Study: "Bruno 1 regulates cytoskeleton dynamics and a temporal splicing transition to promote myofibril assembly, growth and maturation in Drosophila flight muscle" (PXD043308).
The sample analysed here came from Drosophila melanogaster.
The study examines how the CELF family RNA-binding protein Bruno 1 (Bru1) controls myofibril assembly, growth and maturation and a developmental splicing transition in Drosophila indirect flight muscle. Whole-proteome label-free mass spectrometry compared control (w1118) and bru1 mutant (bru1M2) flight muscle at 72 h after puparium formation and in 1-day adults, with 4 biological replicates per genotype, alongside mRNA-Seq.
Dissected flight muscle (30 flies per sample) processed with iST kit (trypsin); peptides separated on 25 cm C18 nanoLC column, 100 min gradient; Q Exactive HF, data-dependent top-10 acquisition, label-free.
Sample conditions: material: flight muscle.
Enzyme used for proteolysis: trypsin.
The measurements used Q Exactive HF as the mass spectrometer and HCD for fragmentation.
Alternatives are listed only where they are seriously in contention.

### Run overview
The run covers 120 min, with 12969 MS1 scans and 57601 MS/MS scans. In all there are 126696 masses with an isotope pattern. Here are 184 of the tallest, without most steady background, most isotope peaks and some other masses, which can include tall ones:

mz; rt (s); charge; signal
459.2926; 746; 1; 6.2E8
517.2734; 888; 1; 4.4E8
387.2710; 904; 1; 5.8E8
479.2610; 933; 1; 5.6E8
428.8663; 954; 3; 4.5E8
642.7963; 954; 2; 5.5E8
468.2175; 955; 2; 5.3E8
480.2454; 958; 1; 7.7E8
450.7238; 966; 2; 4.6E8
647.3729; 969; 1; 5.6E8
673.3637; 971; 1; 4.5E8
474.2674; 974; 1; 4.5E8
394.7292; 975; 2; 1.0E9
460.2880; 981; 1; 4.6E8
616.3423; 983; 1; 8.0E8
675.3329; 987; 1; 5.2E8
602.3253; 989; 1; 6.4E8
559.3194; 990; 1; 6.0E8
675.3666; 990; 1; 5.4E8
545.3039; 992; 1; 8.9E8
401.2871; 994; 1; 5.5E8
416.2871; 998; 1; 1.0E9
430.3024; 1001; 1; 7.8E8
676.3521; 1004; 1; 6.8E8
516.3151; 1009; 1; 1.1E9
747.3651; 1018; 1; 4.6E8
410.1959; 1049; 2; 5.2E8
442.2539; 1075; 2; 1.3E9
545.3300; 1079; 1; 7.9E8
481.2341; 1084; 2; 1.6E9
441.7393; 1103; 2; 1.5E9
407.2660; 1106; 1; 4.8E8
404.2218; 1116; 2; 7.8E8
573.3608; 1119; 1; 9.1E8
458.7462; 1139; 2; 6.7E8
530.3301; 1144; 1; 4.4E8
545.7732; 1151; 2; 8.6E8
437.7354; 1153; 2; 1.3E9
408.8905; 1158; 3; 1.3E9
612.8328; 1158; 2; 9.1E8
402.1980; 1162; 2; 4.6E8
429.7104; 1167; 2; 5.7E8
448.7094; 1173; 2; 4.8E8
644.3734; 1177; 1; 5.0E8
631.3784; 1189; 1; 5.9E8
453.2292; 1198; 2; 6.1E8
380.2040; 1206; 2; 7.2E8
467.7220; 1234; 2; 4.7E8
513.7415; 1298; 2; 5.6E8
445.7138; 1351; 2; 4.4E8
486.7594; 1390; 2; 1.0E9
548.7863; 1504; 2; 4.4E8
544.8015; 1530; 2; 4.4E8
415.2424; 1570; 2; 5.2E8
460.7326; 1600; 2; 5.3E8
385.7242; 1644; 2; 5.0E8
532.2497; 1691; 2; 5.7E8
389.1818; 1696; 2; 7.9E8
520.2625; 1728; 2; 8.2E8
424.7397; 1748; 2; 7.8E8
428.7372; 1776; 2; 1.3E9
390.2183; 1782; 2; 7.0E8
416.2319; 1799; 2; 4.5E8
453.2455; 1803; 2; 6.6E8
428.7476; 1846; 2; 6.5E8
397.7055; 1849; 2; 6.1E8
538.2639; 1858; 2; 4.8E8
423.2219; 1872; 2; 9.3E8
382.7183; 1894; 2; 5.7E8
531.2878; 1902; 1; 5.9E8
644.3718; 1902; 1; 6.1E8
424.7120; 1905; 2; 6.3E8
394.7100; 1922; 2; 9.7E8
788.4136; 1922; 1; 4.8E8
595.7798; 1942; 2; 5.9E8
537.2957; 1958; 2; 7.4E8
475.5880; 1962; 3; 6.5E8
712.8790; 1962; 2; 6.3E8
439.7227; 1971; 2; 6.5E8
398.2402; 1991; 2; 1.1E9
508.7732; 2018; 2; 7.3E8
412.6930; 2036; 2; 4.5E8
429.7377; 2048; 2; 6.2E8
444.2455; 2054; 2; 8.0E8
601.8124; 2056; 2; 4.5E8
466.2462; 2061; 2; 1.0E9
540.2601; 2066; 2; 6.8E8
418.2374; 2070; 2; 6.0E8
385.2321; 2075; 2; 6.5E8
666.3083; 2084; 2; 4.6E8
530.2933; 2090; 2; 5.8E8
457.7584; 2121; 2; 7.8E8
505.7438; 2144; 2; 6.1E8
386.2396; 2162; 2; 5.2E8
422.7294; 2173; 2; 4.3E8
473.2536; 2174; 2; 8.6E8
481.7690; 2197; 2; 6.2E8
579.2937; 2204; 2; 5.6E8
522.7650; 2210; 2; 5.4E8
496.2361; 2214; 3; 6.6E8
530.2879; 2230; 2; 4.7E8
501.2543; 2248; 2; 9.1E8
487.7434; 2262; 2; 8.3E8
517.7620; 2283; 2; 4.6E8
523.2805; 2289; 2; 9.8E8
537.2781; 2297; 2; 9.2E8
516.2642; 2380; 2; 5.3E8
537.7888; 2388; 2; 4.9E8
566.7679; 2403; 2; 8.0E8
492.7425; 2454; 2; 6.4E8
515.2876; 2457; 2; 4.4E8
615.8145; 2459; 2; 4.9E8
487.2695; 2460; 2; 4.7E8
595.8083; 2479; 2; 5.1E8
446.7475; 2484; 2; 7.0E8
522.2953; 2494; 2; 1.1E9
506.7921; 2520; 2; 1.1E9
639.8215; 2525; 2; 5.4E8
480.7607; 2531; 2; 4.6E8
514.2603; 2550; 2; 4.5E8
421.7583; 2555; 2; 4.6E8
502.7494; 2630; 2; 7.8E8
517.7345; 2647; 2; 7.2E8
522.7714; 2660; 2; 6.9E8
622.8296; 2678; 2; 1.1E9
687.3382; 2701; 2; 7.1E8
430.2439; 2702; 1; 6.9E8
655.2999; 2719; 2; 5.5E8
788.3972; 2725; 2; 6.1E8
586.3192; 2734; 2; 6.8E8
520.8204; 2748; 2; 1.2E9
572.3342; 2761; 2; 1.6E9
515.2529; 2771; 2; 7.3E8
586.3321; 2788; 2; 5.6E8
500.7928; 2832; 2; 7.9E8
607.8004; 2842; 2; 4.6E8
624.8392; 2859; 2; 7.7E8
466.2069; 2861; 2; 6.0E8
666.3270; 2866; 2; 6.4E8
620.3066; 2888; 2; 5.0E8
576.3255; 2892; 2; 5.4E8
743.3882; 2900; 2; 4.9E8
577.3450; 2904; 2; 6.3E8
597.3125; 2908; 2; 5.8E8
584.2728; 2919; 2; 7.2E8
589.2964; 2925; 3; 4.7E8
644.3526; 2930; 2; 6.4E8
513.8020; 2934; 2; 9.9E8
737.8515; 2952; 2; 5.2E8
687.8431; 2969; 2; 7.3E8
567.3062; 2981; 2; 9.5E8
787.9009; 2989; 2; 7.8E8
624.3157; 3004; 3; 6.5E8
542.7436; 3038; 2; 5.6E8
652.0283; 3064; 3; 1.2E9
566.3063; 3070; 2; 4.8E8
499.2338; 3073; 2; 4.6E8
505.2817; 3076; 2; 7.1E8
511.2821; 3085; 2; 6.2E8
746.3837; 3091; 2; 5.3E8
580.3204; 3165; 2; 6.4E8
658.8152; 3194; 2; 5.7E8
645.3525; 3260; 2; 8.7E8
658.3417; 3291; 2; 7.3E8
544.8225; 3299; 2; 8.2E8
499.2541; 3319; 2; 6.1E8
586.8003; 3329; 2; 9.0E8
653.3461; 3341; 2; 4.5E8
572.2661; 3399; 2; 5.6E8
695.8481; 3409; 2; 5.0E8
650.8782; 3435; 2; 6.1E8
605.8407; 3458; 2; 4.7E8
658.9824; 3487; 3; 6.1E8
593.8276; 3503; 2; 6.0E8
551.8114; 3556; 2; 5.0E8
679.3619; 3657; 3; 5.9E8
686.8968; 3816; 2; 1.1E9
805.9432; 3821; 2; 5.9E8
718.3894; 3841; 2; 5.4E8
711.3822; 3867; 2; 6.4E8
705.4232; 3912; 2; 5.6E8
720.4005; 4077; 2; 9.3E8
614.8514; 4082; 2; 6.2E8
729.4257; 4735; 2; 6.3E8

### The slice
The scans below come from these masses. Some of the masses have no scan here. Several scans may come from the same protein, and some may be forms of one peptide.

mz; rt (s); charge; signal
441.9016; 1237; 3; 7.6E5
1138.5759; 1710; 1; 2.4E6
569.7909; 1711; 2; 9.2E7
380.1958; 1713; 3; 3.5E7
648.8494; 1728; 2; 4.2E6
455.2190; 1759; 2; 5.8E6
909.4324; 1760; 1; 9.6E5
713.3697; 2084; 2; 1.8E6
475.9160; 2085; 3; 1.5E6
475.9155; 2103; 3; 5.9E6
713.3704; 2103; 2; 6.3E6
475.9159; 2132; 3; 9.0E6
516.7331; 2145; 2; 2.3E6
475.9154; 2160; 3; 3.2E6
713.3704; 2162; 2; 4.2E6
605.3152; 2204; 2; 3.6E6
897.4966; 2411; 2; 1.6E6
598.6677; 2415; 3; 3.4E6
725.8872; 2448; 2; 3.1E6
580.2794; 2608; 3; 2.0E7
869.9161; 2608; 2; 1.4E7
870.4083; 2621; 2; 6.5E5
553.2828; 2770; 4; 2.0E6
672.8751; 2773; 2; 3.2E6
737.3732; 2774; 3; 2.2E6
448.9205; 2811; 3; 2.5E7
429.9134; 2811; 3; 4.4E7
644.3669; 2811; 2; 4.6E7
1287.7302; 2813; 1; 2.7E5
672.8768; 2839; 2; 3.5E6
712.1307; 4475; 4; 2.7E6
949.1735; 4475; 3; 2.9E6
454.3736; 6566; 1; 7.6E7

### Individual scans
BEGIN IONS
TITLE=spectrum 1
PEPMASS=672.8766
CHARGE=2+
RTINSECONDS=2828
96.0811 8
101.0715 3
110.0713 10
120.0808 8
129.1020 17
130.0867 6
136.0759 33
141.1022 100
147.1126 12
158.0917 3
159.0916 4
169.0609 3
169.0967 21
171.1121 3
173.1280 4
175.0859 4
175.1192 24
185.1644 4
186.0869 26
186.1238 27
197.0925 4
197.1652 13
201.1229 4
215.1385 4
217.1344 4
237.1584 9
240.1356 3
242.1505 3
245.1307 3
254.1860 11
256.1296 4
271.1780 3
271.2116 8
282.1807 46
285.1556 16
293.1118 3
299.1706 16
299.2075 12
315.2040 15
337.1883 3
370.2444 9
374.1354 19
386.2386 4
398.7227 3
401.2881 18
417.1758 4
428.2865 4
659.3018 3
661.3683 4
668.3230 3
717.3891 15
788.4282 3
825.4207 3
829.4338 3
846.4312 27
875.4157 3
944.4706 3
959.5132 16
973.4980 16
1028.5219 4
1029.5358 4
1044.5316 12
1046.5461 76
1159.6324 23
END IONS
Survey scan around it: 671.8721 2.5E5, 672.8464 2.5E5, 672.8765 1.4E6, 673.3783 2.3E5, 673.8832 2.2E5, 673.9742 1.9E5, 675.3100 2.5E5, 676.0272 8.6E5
Peptide call: K(+57.02)LSIENSDLLR
Certainty: 85%
Could also be: none of these, probability 15%
Source protein: Myosin heavy chain, muscle (Mhc, P05661)
Ion assignments: y1 175.1192; y3 401.2881; y6 717.3891; y7 846.4312; y8 959.5132; y9 1046.5461; y10 1159.6324; b2 299.2075; b3 386.2386; b7 829.4338; b8 944.4706; y1-17 158.0917; y2-17 271.1780; b2-17 282.1807; a2 271.2116

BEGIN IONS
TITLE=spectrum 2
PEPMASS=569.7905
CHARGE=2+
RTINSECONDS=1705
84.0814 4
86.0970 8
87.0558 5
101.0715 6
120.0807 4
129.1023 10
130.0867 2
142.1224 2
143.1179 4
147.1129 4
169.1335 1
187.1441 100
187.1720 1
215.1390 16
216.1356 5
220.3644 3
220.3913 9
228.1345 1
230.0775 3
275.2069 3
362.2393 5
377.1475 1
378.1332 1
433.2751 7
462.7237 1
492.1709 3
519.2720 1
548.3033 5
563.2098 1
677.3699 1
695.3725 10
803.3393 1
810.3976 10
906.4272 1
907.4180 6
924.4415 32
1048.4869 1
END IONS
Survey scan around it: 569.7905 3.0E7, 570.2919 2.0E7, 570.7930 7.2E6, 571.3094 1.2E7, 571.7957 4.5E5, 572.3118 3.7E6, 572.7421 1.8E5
Peptide call: TLNDFDASKK
Certainty: 99%
Source protein: Myosin heavy chain, muscle (Mhc, P05661)
Ion assignments: y1 147.1129; y2 275.2069; y3 362.2393; y4 433.2751; y5 548.3033; y6 695.3725; y7 810.3976; y8 924.4415; y8^2 462.7237; b2 215.1390; y1-18 129.1023; y1-17 130.0867; y8-18 906.4272; y8-17 907.4180; a2 187.1441; int(SK) 216.1356; int(LN) 228.1345; int(ND) 230.0775; int(NDF) 377.1475; int(NDFD) 492.1709; imm K-17 84.0814; imm L/I 86.0970; imm N 87.0558; imm F 120.0807

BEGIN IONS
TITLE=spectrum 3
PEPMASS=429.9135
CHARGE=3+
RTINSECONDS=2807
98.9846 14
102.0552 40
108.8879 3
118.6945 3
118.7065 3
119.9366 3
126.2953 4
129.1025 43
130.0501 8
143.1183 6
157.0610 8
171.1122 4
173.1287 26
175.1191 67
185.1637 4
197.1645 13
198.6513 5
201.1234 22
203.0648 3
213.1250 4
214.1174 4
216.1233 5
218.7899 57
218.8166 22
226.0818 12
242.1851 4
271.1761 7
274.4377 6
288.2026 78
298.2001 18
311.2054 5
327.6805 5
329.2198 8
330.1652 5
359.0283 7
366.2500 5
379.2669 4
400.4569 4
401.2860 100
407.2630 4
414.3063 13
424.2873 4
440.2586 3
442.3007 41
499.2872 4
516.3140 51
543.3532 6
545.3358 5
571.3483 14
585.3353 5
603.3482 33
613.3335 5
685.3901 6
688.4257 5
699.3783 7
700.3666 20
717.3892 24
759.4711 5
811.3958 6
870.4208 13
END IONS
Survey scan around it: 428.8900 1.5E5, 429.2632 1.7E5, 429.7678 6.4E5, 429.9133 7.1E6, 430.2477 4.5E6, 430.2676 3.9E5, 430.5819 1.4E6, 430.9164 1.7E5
Against scan 1, the neutral mass is about 57.02 Da lighter. The peaks in common include scan 1's y1, y3 and y6. Shifted by that mass: that scan's b2 to 242.1851, b3 to 329.2198.
Peptide call: KLSIENSDLLR
Certainty: 99%
Source protein: Myosin heavy chain, muscle (Mhc, P05661)
Ion assignments: y1 175.1191; y2 288.2026; y3 401.2860; y4 516.3140; y5 603.3482; y6 717.3892; b2 242.1851; b3 329.2198; b4 442.3007; b5 571.3483; b6 685.3901; y2-17 271.1761; y4-17 499.2872; y5-18 585.3353; y6-18 699.3783; y6-17 700.3666; b3-18 311.2054; b4-18 424.2873; b8-17 870.4208; a4 414.3063; a5 543.3532; int(LS-28) 173.1287; int(LS) 201.1234; int(SD) 203.0648; int(SIE) 330.1652; imm E 102.0552

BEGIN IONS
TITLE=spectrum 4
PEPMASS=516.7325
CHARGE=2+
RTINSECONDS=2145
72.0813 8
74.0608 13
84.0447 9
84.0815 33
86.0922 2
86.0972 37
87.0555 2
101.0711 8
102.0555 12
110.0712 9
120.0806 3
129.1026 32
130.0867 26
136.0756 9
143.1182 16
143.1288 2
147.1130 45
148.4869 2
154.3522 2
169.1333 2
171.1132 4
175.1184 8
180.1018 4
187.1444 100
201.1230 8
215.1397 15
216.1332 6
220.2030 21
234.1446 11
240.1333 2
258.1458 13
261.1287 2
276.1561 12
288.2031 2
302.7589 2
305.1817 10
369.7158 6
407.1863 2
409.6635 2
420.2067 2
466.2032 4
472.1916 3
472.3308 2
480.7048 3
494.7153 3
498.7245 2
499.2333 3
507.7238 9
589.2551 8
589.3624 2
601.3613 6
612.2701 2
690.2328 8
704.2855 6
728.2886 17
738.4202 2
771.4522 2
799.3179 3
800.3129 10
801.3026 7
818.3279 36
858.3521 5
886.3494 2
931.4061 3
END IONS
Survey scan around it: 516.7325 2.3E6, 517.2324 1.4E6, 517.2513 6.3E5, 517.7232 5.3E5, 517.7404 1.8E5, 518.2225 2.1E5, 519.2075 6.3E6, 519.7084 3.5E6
Against scan 2, this peptide measures about 106.12 Da lighter. Shared peaks include that scan's b2 and y1. Shifted by that mass, divided by the ion's charge: that scan's y6 to 589.2551 (y5 here), y7 to 704.2855 (y6 here), y8 to 818.3279 (y7 here), y8^2 to 409.6635 (y7^2 here).
Peptide call: TLNDFDASK and a sodium ion in place of a proton (+21.982 Da), position not fixed by the fragments
Certainty: 90%
Source protein: Myosin heavy chain, muscle (Mhc, P05661)
Ion assignments: y1 147.1130; y2 234.1446; y3 305.1817; y5 589.2551; y6 704.2855; y7 818.3279; y7^2 409.6635; y8 931.4061; y8^2 466.2032; b2 215.1397; b6 728.2886; b7 799.3179; b8 886.3494; y1-18 129.1026; y1-17 130.0867; y2-18 216.1332; y7-18 800.3129; y7-17 801.3026; a1 74.0608; a2 187.1444; prec-18^2 507.7238; imm K-17 84.0815; imm L/I 86.0972; imm N 87.0555; imm F 120.0806

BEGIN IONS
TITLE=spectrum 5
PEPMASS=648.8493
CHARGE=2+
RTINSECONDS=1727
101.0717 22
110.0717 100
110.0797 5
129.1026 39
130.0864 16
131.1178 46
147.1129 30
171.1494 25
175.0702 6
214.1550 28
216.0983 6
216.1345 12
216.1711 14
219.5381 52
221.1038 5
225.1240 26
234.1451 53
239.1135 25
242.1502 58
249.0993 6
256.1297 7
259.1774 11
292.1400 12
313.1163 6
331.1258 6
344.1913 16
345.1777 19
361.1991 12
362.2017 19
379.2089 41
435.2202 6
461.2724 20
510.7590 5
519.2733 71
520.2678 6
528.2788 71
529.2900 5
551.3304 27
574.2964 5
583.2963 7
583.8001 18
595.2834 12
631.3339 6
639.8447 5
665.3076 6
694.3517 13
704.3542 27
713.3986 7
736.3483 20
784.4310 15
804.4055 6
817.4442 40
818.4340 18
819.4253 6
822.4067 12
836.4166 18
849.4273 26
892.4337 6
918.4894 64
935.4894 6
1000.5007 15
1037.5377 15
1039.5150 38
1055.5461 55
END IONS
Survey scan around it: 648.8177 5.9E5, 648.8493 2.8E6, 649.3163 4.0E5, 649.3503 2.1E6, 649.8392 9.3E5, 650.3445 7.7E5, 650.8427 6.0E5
Peptide call: LQHTLNEVQSK
Certainty: 99%
Source protein: Myosin heavy chain, muscle (Mhc, P05661)
Ion assignments: y1 147.1129; y2 234.1451; y3 362.2017; y4 461.2724; y6 704.3542; y7 817.4442; y8 918.4894; y9 1055.5461; y9^2 528.2788; b2 242.1502; b3 379.2089; b7 836.4166; b8 935.4894; y1-18 129.1026; y1-17 130.0864; y2-18 216.1345; y3-18 344.1913; y3-17 345.1777; y9-18 1037.5377; y9-18^2 519.2733; y10-18^2 583.2963; y10-17^2 583.8001; b2-17 225.1240; b3-18 361.1991; a2 214.1550; prec-18^2 639.8447; int(QS) 216.0983; int(HT-18) 221.1038; int(HT) 239.1135; imm Q 101.0717; imm H 110.0717

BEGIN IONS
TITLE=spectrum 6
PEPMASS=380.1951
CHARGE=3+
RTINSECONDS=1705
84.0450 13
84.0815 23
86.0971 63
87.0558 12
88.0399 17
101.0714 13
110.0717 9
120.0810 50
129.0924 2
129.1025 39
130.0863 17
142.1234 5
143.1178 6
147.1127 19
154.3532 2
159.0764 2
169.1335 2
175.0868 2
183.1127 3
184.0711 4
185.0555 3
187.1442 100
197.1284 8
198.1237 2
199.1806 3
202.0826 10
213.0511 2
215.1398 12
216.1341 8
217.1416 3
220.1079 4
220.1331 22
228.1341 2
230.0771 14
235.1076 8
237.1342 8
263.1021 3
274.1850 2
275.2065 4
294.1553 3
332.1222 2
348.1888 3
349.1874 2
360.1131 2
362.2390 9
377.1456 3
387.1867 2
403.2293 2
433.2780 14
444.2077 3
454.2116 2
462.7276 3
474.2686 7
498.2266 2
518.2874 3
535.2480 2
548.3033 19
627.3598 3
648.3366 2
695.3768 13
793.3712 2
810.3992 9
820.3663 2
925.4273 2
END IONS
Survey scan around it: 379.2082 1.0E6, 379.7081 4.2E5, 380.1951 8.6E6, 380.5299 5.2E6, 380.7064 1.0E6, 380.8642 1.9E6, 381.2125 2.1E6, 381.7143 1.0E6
The same neutral mass as scan 2, in a different charge state and at about the same time. The peaks in common include scan 2's y1, y2, y3, y4, y5, y6, y7 and y8^2.
Peptide call: TLNDFDASKK
Certainty: 99%
Source protein: Myosin heavy chain, muscle (Mhc, P05661)
Ion assignments: y1 147.1127; y2 275.2065; y3 362.2390; y4 433.2780; y4^2 217.1416; y5 548.3033; y6 695.3768; y6^2 348.1888; y7 810.3992; y8^2 462.7276; b2 215.1398; b4 444.2077; y1-18 129.1025; y1-17 130.0863; y7-17 793.3712; y8-17^2 454.2116; b2-18 197.1284; a2 187.1442; int(AS) 159.0764; int(SK-18) 198.1237; int(ND-28) 202.0826; int(SK) 216.1341; int(LN) 228.1341; int(ND) 230.0771; int(DF-28) 235.1076; int(DF) 263.1021; int(NDF) 377.1456; imm K-17 84.0815; imm L/I 86.0971; imm N 87.0558; imm D 88.0399; imm F 120.0810

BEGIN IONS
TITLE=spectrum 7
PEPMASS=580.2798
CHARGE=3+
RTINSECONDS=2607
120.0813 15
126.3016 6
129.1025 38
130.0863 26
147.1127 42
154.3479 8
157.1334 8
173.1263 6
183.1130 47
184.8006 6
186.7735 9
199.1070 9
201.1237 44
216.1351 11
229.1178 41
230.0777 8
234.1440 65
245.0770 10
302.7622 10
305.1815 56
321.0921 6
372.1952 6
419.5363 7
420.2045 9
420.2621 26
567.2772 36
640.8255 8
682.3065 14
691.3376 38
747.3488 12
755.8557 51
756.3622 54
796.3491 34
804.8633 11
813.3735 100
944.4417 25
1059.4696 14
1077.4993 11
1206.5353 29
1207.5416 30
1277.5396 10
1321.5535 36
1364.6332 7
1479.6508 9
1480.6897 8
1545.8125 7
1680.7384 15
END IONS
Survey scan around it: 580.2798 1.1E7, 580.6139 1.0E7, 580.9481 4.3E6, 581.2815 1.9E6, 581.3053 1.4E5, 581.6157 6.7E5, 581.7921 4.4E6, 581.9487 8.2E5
Relative to scan 4, this peptide measures about 706.37 Da heavier. Recurring here: scan 4's y1, y2 and y3.
Peptide call: LDETNRTLNDFDASK
Certainty: 99%
Source protein: Myosin heavy chain, muscle (Mhc, P05661)
Ion assignments: y1 147.1127; y2 234.1440; y3 305.1815; y4 420.2045; y5 567.2772; y6 682.3065; y7 796.3491; y12^2 691.3376; y13^2 755.8557; y14^2 813.3735; b2 229.1178; y1-18 129.1025; y1-17 130.0863; y2-18 216.1351; y12-17 1364.6332; y13-17^2 747.3488; y14-17^2 804.8633; a2 201.1237; int(ND) 230.0777; int(DE) 245.0770; imm F 120.0813; y13^2+i 756.3622

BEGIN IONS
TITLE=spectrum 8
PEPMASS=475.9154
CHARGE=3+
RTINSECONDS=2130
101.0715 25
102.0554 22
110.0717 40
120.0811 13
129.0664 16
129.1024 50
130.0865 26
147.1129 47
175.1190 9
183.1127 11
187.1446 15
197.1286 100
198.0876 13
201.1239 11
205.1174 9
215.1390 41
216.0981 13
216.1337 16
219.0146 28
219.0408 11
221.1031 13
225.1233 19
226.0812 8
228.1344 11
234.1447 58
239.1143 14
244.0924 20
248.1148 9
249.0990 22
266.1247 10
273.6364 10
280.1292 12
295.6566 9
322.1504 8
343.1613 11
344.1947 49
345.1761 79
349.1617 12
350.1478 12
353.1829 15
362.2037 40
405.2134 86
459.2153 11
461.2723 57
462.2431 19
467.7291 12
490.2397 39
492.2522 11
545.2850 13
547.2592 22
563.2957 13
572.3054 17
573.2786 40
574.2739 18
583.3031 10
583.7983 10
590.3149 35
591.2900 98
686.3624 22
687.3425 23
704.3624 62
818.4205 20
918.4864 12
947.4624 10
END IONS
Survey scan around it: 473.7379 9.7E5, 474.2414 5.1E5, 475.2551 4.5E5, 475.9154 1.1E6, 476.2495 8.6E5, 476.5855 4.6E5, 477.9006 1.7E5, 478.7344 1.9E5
Relative to scan 5, this peptide measures about 129.04 Da heavier. Shared peaks include scan 5's y1, y2, y3, y4, y6 and y8.
Peptide call: Q(+0.98)LQHTLNEVQSK
Certainty: 75%
Could also be: QLQ(+0.98)HTLNEVQSK, probability 20%
The fragments leave the site open.
Source protein: Myosin heavy chain, muscle (Mhc, P05661)
Ion assignments (best match): y1 147.1129; y2 234.1447; y3 362.2037; y4 461.2723; y5 590.3149; y6 704.3624; y8 918.4864; y1-18 129.1024; y1-17 130.0865; y2-18 216.1337; y3-18 344.1947; y3-17 345.1761; y5-18 572.3054; y10-18^2 583.3031; y10-17^2 583.7983; b2-18 225.1233; b3-18 353.1829; b4-18 490.2397; b5-18 591.2900; b7-18 818.4205; b8-18 947.4624; a1 102.0554; a2 215.1390; int(QS-18) 198.0876; int(QS) 216.0981; int(HT-18) 221.1031; int(NE-18) 226.0812; int(LN) 228.1344; int(HT) 239.1143; int(NE) 244.0924; int(QH) 266.1247; int(NEV) 343.1613; imm Q 101.0715; imm H 110.0717

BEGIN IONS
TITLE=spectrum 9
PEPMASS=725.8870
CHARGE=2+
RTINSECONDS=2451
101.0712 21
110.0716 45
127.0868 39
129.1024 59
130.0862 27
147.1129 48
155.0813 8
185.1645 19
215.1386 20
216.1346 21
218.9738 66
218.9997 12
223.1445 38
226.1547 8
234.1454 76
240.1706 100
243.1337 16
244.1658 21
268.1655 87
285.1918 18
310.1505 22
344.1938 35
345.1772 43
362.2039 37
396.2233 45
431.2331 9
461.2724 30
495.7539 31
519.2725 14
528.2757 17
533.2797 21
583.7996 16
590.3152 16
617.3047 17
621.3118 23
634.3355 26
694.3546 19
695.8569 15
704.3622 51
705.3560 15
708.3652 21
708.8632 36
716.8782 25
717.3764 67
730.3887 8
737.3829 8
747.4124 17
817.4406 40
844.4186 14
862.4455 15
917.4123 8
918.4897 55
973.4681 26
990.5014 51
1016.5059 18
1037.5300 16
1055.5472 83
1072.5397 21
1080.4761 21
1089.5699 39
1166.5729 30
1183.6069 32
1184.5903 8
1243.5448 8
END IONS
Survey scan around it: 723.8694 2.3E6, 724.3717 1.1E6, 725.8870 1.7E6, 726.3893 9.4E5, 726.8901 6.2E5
Compared with scan 5, the neutral mass is about 154.08 Da heavier. Shared peaks include that scan's y2, y3, y4, y6, y7, y8, y9 and y9^2. Shifted by that mass: that scan's b2 to 396.2233 (b3 here), b3 to 533.2797 (b4 here), b7 to 990.5014 (b8 here), b8 to 1089.5699 (b9 here).
Peptide call: (+26.02)-QLQHTLNEVQSK
Certainty: 90%
Source protein: Myosin heavy chain, muscle (Mhc, P05661)
Ion assignments: y1 147.1129; y2 234.1454; y3 362.2039; y4 461.2724; y5 590.3152; y6 704.3622; y7 817.4406; y8 918.4897; y9 1055.5472; y9^2 528.2757; y10 1183.6069; b1 155.0813; b2 268.1655; b3 396.2233; b4 533.2797; b5 634.3355; b6 747.4124; b7^2 431.2331; b8 990.5014; b8^2 495.7539; b9 1089.5699; y1-18 129.1024; y1-17 130.0862; y2-18 216.1346; y3-18 344.1938; y3-17 345.1772; y9-18 1037.5300; y9-18^2 519.2725; y10-17 1166.5729; y10-17^2 583.7996; b5-17 617.3047; b6-17 730.3887; b8-17 973.4681; b9-17 1072.5397; a1 127.0868; a2 240.1706; prec-18^2 716.8782; prec-17^2 717.3764; int(TL) 215.1386; imm Q 101.0712; imm H 110.0716

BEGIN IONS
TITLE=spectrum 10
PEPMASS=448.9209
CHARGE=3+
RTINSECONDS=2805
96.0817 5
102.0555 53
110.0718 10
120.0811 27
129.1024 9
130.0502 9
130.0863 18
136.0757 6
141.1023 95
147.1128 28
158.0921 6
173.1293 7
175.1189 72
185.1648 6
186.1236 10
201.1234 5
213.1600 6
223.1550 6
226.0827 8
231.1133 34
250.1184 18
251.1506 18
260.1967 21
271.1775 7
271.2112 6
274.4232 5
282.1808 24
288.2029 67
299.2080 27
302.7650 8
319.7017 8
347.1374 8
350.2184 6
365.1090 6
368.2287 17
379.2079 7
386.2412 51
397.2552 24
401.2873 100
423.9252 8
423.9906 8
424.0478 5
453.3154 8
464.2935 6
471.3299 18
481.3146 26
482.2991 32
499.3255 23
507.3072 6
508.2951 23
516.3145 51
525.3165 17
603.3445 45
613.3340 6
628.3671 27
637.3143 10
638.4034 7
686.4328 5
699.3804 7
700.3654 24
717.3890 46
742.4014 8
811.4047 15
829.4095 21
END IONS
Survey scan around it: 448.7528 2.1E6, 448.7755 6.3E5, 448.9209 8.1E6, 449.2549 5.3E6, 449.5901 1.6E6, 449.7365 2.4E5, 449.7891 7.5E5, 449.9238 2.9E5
The same neutral mass as scan 1, in a different charge state and at about the same time. A modification may sit on another residue here, which would move the fragments between the two sites. The peaks in common include scan 1's b2, b3, y1, y3 and y6.
Peptide call: (+57.02)-KLSIENSDLLR
Certainty: 65%
Could also be: K(+57.02)LSIENSDLLR, probability 20%
The fragments leave the site open.
Source protein: Myosin heavy chain, muscle (Mhc, P05661)
Ion assignments (best match): y1 175.1189; y2 288.2029; y3 401.2873; y4 516.3145; y5 603.3445; y6 717.3890; b1 186.1236; b2 299.2080; b3 386.2412; b4 499.3255; b5 628.3671; y1-17 158.0921; y2-17 271.1775; y6-18 699.3804; y6-17 700.3654; y7-17 829.4095; b2-17 282.1808; b2-18^2 141.1023; b3-18 368.2287; b4-18 481.3146; b4-17 482.2991; a2 271.2112; a4 471.3299; int(LS-28) 173.1293; int(LS) 201.1234; imm E 102.0555

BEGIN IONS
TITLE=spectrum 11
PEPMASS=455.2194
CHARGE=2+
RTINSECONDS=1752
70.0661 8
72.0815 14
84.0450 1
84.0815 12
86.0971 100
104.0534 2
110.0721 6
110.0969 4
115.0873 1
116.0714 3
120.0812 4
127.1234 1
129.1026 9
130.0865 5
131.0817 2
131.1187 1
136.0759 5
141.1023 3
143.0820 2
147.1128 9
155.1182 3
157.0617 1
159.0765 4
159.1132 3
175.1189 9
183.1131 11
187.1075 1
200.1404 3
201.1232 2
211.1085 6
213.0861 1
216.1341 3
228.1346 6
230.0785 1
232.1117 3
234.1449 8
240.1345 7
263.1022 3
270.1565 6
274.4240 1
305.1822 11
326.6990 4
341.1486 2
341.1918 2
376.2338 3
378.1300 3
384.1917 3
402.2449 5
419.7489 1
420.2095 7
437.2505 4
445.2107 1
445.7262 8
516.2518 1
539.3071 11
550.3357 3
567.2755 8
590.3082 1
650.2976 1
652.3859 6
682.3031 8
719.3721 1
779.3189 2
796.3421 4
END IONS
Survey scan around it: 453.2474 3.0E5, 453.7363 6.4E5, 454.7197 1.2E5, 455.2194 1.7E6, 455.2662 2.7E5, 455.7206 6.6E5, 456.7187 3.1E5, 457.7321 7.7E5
Relative to scan 7, the neutral mass is about 829.39 Da lighter. The peaks in common include that scan's y1, y2, y3, y4, y5, y6 and y7.
Peptide call: LNDFDASK
Certainty: 99%
Source protein: Myosin heavy chain, muscle (Mhc, P05661)
Ion assignments: y1 147.1128; y2 234.1449; y3 305.1822; y4 420.2095; y5 567.2755; y6 682.3031; y7 796.3421; b2 228.1346; y1-18 129.1026; y1-17 130.0865; y2-18 216.1341; y7-17 779.3189; b2-17 211.1085; a2 200.1404; int(AS-28) 131.0817; int(AS) 159.0765; int(ND) 230.0785; int(DF) 263.1022; int(DFD) 378.1300; imm K-17 84.0815; imm L/I 86.0971; imm F 120.0812

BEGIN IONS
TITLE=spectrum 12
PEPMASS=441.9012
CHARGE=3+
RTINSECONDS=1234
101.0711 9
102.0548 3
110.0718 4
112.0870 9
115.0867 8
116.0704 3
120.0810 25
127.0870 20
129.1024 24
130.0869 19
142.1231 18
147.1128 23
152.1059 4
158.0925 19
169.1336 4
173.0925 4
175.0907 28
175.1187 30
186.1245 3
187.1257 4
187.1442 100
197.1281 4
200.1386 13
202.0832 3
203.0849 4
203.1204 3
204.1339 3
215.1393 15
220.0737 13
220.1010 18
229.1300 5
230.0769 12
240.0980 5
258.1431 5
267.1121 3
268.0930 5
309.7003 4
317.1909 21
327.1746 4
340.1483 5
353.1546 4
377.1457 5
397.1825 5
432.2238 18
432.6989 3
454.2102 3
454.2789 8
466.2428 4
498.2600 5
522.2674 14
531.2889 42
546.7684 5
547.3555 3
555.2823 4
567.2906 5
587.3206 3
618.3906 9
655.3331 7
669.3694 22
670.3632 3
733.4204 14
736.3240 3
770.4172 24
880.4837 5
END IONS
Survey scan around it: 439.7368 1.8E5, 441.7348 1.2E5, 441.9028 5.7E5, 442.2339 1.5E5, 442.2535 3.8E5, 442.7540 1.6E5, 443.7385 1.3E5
Peptide call: TLNDFDASK(+57.02)KK
Certainty: 40%
Could also be: TLNDFDASKK(+57.02)K, probability 35%; none of these, probability 25%
The fragments leave the site open.
Source protein: Myosin heavy chain, muscle (Mhc, P05661), if the peptide is right
Ion assignments (best match): y1 147.1128; y4 547.3555; y5 618.3906; y5^2 309.7003; y6 733.4204; y7 880.4837; y8^2 498.2600; y9^2 555.2823; b2 215.1393; y1-18 129.1024; y1-17 130.0869; y9-17^2 546.7684; b2-18 197.1281; a2 187.1442; int(NDF) 377.1457; imm F 120.0810

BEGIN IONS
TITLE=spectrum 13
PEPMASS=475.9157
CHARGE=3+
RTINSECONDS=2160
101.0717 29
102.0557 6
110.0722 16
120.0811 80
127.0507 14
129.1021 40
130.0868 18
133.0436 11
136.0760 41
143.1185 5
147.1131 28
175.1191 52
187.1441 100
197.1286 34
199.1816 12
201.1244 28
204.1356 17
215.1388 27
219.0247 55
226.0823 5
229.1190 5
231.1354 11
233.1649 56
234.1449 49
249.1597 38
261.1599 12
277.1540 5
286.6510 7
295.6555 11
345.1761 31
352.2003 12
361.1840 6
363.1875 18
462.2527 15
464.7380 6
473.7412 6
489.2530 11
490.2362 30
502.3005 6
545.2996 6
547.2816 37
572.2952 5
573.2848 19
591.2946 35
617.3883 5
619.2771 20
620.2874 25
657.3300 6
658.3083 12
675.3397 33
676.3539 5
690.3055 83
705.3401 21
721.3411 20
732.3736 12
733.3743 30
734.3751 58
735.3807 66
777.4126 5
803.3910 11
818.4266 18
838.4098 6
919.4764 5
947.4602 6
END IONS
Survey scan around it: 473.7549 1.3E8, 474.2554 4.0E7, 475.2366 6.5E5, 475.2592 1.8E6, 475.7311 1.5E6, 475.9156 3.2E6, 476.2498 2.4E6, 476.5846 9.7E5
Peptide call: QLQHTLNEVQ(+0.98)SK
Certainty: 99%
Source protein: Myosin heavy chain, muscle (Mhc, P05661)
Ion assignments: y1 147.1131; y2 234.1449; y3 363.1875; y4 462.2527; y5 591.2946; y6 705.3401; y7 818.4266; y8 919.4764; y1-18 129.1021; y1-17 130.0868; y3-18 345.1761; y5-18 573.2848; b3-18 352.2003; b4-18 489.2530; b4-17 490.2362; b5-18^2 295.6555; b8-17 947.4602; b8-18^2 473.7412; a1 101.0717; imm E 102.0557; imm H 110.0722

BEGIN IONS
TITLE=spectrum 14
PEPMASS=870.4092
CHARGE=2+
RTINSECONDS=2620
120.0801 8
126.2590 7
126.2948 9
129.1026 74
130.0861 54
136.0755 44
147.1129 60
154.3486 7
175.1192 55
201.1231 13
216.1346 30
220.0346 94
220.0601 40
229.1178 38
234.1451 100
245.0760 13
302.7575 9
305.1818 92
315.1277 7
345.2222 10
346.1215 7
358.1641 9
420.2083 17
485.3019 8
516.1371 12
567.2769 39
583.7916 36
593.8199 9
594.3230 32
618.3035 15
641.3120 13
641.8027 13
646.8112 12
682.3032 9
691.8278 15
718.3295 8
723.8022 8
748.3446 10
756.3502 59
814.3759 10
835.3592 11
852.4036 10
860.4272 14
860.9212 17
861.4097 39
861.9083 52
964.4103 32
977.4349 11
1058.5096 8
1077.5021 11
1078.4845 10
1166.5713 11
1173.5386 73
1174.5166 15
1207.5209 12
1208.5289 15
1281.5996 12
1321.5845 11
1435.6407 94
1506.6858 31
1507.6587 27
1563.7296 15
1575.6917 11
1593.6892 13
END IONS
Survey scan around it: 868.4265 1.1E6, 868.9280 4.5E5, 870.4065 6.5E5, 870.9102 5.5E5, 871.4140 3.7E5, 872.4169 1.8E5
Compared with scan 7, the neutral mass is about 0.99 Da heavier. Shared peaks include that scan's b2, y1, y2, y3, y4, y5 and y6. Shifted by that mass, divided by the ion's charge: scan 7's y12^2 to 691.8278, y13^2 to 756.3502.
Peptide call: LDETN(+0.98)RTLNDFDASK
Certainty: 80%
Could also be: LDETNRTLN(+0.98)DFDASK, probability 15%
The fragments leave the site open.
Source protein: Myosin heavy chain, muscle (Mhc, P05661)
Ion assignments (best match): y1 147.1129; y2 234.1451; y3 305.1818; y4 420.2083; y5 567.2769; y6 682.3032; y10 1166.5713; y10^2 583.7916; y11 1281.5996; y11^2 641.3120; y12^2 691.8278; y13^2 756.3502; b2 229.1178; b3 358.1641; b9 1058.5096; b10 1173.5386; b12 1435.6407; b12^2 718.3295; b13 1506.6858; b14 1593.6892; y1-18 129.1026; y1-17 130.0861; y2-18 216.1346; b14-18 1575.6917; a2 201.1231; prec-18^2 861.4097; int(DE) 245.0760; int(DET) 346.1215; imm F 120.0801; prec-18^2+i 861.9083

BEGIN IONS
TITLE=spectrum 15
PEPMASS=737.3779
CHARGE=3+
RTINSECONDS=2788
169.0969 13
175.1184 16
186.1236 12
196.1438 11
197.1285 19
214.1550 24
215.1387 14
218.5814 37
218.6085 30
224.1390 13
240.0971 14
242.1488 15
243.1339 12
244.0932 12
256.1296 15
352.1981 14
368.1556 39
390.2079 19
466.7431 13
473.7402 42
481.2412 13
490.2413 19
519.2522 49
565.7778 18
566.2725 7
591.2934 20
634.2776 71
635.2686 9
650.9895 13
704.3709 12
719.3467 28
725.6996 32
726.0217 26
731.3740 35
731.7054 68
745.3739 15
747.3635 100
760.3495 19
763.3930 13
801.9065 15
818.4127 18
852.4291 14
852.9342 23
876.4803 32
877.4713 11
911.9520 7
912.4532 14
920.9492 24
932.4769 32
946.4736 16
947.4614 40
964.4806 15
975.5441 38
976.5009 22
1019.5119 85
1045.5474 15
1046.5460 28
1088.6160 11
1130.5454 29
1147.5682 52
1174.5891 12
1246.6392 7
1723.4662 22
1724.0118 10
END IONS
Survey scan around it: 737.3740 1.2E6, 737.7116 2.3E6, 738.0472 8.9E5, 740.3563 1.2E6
Peptide call: QLQHTLNEVQSK(+57.02)LDETNR
Certainty: 90%
Source protein: Myosin heavy chain, muscle (Mhc, P05661)
Ion assignments: y1 175.1184; y3 390.2079; y4 519.2522; y5 634.2776; y6 747.3635; y7 932.4769; y7^2 466.7431; y8 1019.5119; y9 1147.5682; y10 1246.6392; y12^2 745.3739; y13^2 801.9065; y14^2 852.4291; y15^2 920.9492; b2 242.1488; b8 964.4806; y9-17 1130.5454; y9-17^2 565.7778; y15-18^2 911.9520; y15-17^2 912.4532; b2-18 224.1390; b3-18 352.1981; b4-17 490.2413; b5-17 591.2934; b6-17 704.3709; b7-17 818.4127; b8-18 946.4736; b8-17 947.4614; b8-18^2 473.7402; b9-18 1045.5474; b10-17 1174.5891; a2 214.1550; prec-18^3 731.3740; prec-17^3 731.7054; int(TL-18) 197.1285; int(TL) 215.1387; int(NE) 244.0932; y14^2+i 852.9342

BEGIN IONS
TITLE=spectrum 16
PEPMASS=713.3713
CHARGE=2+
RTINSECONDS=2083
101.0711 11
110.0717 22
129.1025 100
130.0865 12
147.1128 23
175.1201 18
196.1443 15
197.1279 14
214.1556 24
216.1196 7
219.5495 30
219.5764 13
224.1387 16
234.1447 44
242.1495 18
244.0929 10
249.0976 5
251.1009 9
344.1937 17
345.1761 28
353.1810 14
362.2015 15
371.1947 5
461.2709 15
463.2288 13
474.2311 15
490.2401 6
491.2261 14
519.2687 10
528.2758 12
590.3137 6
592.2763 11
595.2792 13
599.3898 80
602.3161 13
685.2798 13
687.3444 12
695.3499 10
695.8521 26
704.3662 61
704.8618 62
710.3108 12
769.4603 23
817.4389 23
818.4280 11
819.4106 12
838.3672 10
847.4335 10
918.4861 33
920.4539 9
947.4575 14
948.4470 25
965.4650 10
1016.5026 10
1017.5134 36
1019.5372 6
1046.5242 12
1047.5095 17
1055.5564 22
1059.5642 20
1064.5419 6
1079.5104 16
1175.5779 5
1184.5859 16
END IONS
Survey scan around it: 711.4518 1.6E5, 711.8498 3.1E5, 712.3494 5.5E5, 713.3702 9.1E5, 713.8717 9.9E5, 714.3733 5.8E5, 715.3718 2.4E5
Compared with scan 9, the neutral mass is about 25.03 Da lighter. The peaks in common include that scan's y2, y3, y4, y5, y7, y8, y9 and y9^2. Moved by the same mass: scan 9's b3 to 371.1947, b8 to 965.4650, b9 to 1064.5419.
Peptide call: QLQ(+0.98)HTLNEVQSK
Certainty: 99%
Source protein: Myosin heavy chain, muscle (Mhc, P05661)
Ion assignments: y1 147.1128; y2 234.1447; y3 362.2015; y4 461.2709; y5 590.3137; y7 817.4389; y8 918.4861; y9 1055.5564; y9^2 528.2758; y10 1184.5859; b2 242.1495; b3 371.1947; b8 965.4650; b9 1064.5419; y1-18 129.1025; y1-17 130.0865; y3-18 344.1937; y3-17 345.1761; y9-18^2 519.2687; b2-18 224.1387; b3-18 353.1810; b4-18 490.2401; b4-17 491.2261; b5-17 592.2763; b8-18 947.4575; b8-17 948.4470; b8-18^2 474.2311; b9-18 1046.5242; b9-17 1047.5095; b10-17 1175.5779; a1 101.0711; a2 214.1556; prec-17^2 704.8618; int(NE) 244.0929; imm H 110.0717

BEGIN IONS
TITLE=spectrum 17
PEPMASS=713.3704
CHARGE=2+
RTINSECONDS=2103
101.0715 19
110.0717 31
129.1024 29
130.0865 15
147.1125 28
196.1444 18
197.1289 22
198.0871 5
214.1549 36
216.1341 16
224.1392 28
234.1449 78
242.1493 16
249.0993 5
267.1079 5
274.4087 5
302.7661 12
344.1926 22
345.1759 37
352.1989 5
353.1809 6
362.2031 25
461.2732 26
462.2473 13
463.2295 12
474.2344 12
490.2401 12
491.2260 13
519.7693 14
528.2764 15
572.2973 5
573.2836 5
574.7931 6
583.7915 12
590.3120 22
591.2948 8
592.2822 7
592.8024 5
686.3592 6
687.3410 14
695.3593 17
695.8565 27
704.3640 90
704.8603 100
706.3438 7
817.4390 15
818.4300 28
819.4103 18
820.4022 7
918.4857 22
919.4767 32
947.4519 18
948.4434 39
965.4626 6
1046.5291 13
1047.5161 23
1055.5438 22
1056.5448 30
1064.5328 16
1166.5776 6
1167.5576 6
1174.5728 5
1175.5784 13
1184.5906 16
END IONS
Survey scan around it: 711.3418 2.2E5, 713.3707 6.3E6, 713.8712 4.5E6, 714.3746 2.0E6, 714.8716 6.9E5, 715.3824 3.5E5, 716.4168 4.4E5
Same precursor as scan 16 and at about the same time. Recurring here: scan 16's y3, y4, y5, y7, y8, y9, y9^2 and y10.
Peptide call: QLQ(+0.98)HTLNEVQSK
Certainty: 99%
Source protein: Myosin heavy chain, muscle (Mhc, P05661)
Ion assignments: y1 147.1125; y2 234.1449; y3 362.2031; y4 461.2732; y5 590.3120; y6 704.3640; y7 817.4390; y8 918.4857; y9 1055.5438; y9^2 528.2764; y10 1184.5906; y10^2 592.8024; b2 242.1493; b8 965.4626; b9 1064.5328; y1-18 129.1024; y1-17 130.0865; y2-18 216.1341; y3-18 344.1926; y3-17 345.1759; y5-18 572.2973; y5-17 573.2836; y9-17^2 519.7693; y10-18 1166.5776; y10-17 1167.5576; y10-18^2 583.7915; b2-18 224.1392; b3-18 353.1809; b4-18 490.2401; b4-17 491.2260; b8-18 947.4519; b8-17 948.4434; b8-18^2 474.2344; b9-18 1046.5291; b9-17 1047.5161; b10-18 1174.5728; b10-17 1175.5784; a1 101.0715; a2 214.1549; prec-17^2 704.8603; int(Q(+0.98)H) 267.1079; int(HTL) 352.1989; imm H 110.0717

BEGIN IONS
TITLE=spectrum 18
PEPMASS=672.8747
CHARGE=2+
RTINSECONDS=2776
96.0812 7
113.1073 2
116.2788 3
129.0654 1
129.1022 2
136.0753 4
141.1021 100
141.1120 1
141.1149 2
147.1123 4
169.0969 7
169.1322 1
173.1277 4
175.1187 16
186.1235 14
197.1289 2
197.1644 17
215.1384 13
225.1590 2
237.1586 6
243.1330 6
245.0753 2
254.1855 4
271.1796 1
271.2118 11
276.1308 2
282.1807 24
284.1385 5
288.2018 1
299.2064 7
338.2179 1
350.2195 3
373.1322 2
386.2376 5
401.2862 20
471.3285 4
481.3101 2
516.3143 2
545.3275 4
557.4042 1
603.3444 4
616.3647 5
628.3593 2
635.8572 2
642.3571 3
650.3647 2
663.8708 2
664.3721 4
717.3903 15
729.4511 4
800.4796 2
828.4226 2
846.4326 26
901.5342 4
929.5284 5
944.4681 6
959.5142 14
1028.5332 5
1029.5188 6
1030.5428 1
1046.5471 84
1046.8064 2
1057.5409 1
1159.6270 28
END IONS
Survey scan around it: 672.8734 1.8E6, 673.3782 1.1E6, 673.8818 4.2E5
Same precursor as scan 1. Shared peaks include that scan's b8, y1, y3, y6, y7, y8, y9 and y10.
Peptide call: K(+57.02)LSIENSDLLR
Certainty: 75%
Could also be: (+57.02)-KLSIENSDLLR, probability 15%
The fragments leave the site open.
Source protein: Myosin heavy chain, muscle (Mhc, P05661)
Ion assignments (best match): y1 175.1187; y2 288.2018; y3 401.2862; y4 516.3143; y5 603.3444; y6 717.3903; y7 846.4326; y8 959.5142; y9 1046.5471; y10 1159.6270; b2 299.2064; b3 386.2376; b5 628.3593; b8 944.4681; b9 1057.5409; y2-17 271.1796; y7-18 828.4226; y9-18 1028.5332; y9-17 1029.5188; b2-17 282.1807; b4-18 481.3101; a2 271.2118; prec-18^2 663.8708; prec-17^2 664.3721; int(IE-28) 215.1384; int(IE) 243.1330

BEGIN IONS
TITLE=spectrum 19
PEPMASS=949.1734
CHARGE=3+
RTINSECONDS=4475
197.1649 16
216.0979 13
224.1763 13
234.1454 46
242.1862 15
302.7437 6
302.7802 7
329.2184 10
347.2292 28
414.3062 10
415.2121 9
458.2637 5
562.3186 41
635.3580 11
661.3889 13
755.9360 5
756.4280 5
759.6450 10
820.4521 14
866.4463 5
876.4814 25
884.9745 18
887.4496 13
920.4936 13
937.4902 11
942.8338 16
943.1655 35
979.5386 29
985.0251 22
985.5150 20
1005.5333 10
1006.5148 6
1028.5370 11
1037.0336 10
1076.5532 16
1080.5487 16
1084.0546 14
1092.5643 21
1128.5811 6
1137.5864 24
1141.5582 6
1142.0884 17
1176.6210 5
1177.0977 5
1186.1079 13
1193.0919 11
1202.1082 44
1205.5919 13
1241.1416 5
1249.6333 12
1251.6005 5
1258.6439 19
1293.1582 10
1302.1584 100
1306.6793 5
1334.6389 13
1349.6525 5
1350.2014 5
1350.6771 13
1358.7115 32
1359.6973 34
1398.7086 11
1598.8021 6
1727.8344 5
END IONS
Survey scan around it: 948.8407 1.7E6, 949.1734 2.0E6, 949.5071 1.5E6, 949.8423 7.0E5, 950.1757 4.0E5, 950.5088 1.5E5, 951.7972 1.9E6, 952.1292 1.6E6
Peptide call: KLSIENSDLLRQLEEAESQVSQLSK with an M+1 precursor
Certainty: 99%
Source protein: Myosin heavy chain, muscle (Mhc, P05661)
Ion assignments: y2 234.1454; y3 347.2292; y5 562.3186; y6 661.3889; y8 876.4814; y9 1005.5333; y10 1076.5532; y11 1205.5919; y12 1334.6389; y15^2 866.4463; y17^2 979.5386; y18^2 1037.0336; y19^2 1080.5487; y20^2 1137.5864; y21^2 1202.1082; y22^2 1258.6439; y23^2 1302.1584; y24^2 1358.7115; b2 242.1862; b3 329.2184; b8 887.4496; b11^2 635.3580; b13^2 755.9360; b14^2 820.4521; b15^2 884.9745; b16^2 920.4936; b17^2 985.0251; b18^2 1028.5370; b19^2 1092.5643; b20^2 1142.0884; b22^2 1249.6333; y4-17 458.2637; y20-18^2 1128.5811; y21-18^2 1193.0919; y23-18^2 1293.1582; y24-17^2 1350.2014; b2-18 224.1763; b19-17^2 1084.0546; b21-18^2 1176.6210; b21-17^2 1177.0977; b22-17^2 1241.1416; prec-18^3 942.8338; prec-17^3 943.1655; int(SQ) 216.0979

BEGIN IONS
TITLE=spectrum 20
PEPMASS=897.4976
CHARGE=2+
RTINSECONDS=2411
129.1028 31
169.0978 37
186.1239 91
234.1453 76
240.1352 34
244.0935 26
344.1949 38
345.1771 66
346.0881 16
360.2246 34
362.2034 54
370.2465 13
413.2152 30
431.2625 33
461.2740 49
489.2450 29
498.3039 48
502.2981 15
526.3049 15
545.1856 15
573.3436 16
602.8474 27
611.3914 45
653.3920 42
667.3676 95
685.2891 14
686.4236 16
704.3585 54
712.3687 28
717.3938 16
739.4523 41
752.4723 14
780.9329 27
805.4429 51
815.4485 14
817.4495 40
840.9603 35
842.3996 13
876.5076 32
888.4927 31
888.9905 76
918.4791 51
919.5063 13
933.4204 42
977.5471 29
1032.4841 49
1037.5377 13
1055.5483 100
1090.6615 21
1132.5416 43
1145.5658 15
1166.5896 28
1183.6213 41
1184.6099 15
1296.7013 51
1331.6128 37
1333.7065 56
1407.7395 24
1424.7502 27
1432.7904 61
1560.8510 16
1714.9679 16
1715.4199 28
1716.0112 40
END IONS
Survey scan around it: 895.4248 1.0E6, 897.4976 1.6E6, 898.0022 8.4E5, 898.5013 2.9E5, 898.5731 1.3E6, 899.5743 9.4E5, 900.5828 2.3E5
Peptide call: no peptide assigned

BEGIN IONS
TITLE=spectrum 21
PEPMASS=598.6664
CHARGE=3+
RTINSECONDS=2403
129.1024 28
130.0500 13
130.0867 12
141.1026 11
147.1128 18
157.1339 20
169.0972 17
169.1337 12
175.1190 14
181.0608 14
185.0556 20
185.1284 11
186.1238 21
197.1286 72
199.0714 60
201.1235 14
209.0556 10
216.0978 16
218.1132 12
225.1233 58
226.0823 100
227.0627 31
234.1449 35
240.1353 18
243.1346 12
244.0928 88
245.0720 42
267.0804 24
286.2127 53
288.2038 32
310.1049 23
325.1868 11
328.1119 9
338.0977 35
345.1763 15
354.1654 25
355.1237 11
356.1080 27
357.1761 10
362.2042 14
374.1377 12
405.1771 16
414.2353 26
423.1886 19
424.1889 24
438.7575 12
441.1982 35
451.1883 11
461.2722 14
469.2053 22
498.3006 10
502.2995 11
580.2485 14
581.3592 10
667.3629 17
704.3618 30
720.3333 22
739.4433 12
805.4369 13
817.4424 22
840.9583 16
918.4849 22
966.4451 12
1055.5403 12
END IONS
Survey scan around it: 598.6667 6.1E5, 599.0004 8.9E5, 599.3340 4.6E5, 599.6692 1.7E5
Compared with scan 5, this peptide measures about 497.29 Da heavier. Recurring here: scan 5's y1, y2, y3, y4, y6, y7, y8 and y9. Shifted by that mass: scan 5's b2 to 739.4433 (b6 here).
Peptide call: IAK(+57.02)QLQHTLNEVQSK
Certainty: 75%
Could also be: none of these, probability 25%
Source protein: Myosin heavy chain, muscle (Mhc, P05661), if the peptide is right
Ion assignments: y1 147.1128; y2 234.1449; y3 362.2042; y4 461.2722; y6 704.3618; y7 817.4424; y8 918.4849; y9 1055.5403; y13^2 805.4369; y14^2 840.9583; b2 185.1284; b4 498.3006; b6 739.4433; b7^2 438.7575; b11^2 667.3629; y1-18 129.1024; y1-17 130.0867; y3-17 345.1763; a2 157.1339; int(LNE) 357.1761

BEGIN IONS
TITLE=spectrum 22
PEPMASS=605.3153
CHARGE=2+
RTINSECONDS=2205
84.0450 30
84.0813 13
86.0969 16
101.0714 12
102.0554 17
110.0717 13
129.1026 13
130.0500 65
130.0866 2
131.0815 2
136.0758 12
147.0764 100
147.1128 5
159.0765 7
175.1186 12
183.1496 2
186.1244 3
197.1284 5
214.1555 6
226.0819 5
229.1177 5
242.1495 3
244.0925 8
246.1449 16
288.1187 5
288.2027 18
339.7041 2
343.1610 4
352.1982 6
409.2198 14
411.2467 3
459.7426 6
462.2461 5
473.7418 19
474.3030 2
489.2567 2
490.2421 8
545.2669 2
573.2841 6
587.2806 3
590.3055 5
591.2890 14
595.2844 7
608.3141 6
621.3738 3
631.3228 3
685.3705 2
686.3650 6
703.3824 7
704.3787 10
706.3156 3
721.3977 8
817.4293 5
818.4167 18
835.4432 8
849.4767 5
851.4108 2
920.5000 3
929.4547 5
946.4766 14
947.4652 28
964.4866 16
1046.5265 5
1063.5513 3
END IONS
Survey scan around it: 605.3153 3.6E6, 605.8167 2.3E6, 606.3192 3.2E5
Compared with scan 15, this peptide measures about 1000.50 Da lighter. Shared peaks include that scan's b2 and b8. Shifted by that mass: scan 15's y9 to 147.0764 (y1 here), y10 to 246.1449 (y2 here).
Peptide call: QLQHTLNEVQ
Certainty: 99%
Source protein: Myosin heavy chain, muscle (Mhc, P05661)
Ion assignments: y1 147.0764; y2 246.1449; b2 242.1495; b5 608.3141; b6 721.3977; b7 835.4432; b8 964.4866; b9 1063.5513; y1-17 130.0500; y2-17 229.1177; b3-18 352.1982; b4-18 489.2567; b4-17 490.2421; b5-18 590.3055; b5-17 591.2890; b6-18 703.3824; b6-17 704.3787; b7-18 817.4293; b7-17 818.4167; b7-18^2 409.2198; b8-18 946.4766; b8-17 947.4652; b8-18^2 473.7418; b9-17 1046.5265; a1 101.0714; a2 214.1555; int(NE-18) 226.0819; int(NE) 244.0925; int(NEV) 343.1610; imm E-18 84.0450; imm L/I 86.0969; imm E 102.0554; imm H 110.0717

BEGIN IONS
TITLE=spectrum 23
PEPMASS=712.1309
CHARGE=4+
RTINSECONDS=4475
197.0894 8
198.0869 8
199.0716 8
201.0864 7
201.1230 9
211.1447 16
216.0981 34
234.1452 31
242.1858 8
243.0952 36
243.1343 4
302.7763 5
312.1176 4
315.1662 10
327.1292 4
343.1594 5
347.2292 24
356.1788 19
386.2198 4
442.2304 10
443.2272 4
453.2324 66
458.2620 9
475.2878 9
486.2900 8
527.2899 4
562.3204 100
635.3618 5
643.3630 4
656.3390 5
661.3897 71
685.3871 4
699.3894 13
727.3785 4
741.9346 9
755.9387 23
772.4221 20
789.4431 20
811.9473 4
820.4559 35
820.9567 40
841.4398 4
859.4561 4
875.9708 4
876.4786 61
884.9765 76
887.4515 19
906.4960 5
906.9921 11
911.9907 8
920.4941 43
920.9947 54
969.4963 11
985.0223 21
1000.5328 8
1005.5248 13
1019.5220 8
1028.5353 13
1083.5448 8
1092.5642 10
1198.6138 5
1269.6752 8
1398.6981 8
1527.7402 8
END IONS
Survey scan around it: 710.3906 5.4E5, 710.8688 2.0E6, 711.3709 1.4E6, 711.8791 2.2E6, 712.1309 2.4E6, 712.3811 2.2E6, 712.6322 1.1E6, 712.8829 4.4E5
Peptide call: KLSIENSDLLRQLEEAESQVSQLSK with an M+1 precursor
Certainty: 99%
Source protein: Myosin heavy chain, muscle (Mhc, P05661)
Ion assignments: y2 234.1452; y3 347.2292; y4 475.2878; y5 562.3204; y6 661.3897; y7 789.4431; y8 876.4786; y9 1005.5248; b2 242.1858; b6 685.3871; b7 772.4221; b8 887.4515; b9 1000.5328; b11^2 635.3618; b12^2 699.3894; b13^2 755.9387; b14^2 820.4559; b15^2 884.9765; b16^2 920.4941; b17^2 985.0223; b18^2 1028.5353; b19^2 1092.5642; y4-17 458.2620; y7-18^2 386.2198; y8-17 859.4561; b14-17^2 811.9473; b15-18^2 875.9708; b16-17^2 911.9907; b18-18^2 1019.5220; int(SQ-18) 198.0869; int(EA) 201.0864; int(LS) 201.1230; int(SQ) 216.0981; int(IE) 243.1343; int(SQV) 315.1662; int(QVSQ) 443.2272; b14^2+i 820.9567; b16^2+i 920.9947

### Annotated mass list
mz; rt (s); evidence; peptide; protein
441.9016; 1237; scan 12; TLNDFDASK(+57.02)KK (only a guess); Mhc, if the peptide is right
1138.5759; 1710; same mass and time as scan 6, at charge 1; TLNDFDASKK; Mhc
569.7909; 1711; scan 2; TLNDFDASKK; Mhc
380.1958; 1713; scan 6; TLNDFDASKK; Mhc
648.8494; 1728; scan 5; LQHTLNEVQSK; Mhc
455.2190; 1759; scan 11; LNDFDASK; Mhc
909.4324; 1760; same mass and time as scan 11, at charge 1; LNDFDASK; Mhc
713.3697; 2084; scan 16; QLQ(+0.98)HTLNEVQSK; Mhc
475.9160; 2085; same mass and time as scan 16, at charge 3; QLQ(+0.98)HTLNEVQSK; Mhc
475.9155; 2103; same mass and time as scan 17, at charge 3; QLQ(+0.98)HTLNEVQSK; Mhc
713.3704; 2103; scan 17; QLQ(+0.98)HTLNEVQSK; Mhc
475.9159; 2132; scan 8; Q(+0.98)LQHTLNEVQSK (site uncertain); Mhc
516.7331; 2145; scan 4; TLNDFDASK and a sodium ion in place of a proton (+21.982 Da), position not fixed by the fragments; Mhc
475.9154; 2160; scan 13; QLQHTLNEVQ(+0.98)SK; Mhc
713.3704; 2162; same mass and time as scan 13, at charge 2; QLQHTLNEVQ(+0.98)SK; Mhc
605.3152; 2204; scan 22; QLQHTLNEVQ; Mhc
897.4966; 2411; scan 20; unlabelled; -
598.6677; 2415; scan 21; IAK(+57.02)QLQHTLNEVQSK (uncertain); Mhc, if the peptide is right
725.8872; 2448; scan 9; (+26.02)-QLQHTLNEVQSK; Mhc
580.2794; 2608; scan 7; LDETNRTLNDFDASK; Mhc
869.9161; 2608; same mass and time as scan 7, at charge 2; LDETNRTLNDFDASK; Mhc
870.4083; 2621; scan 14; LDETN(+0.98)RTLNDFDASK (site uncertain); Mhc
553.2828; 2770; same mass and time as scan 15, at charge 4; QLQHTLNEVQSK(+57.02)LDETNR; Mhc
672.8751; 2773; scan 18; K(+57.02)LSIENSDLLR (site uncertain); Mhc
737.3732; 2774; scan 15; QLQHTLNEVQSK(+57.02)LDETNR; Mhc
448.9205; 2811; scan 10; (+57.02)-KLSIENSDLLR (site uncertain); Mhc
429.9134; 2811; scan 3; KLSIENSDLLR; Mhc
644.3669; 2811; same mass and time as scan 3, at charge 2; KLSIENSDLLR; Mhc
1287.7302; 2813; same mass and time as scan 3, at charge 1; KLSIENSDLLR; Mhc
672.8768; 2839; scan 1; K(+57.02)LSIENSDLLR; Mhc
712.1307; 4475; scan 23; KLSIENSDLLRQLEEAESQVSQLSK with an M+1 precursor; Mhc
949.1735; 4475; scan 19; KLSIENSDLLRQLEEAESQVSQLSK with an M+1 precursor; Mhc
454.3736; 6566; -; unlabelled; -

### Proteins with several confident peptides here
- Scans 1, 2, 3, 4, 5, 6, 7, 8, 9, 10, 11, 13, 14, 15, 16, 17, 18, 19, 22 and 23: 10 peptides of Myosin heavy chain, muscle (Mhc, P05661). These scans cover residues 1250-1302 of its 1962 residues. Scans 12 and 21 may belong here too.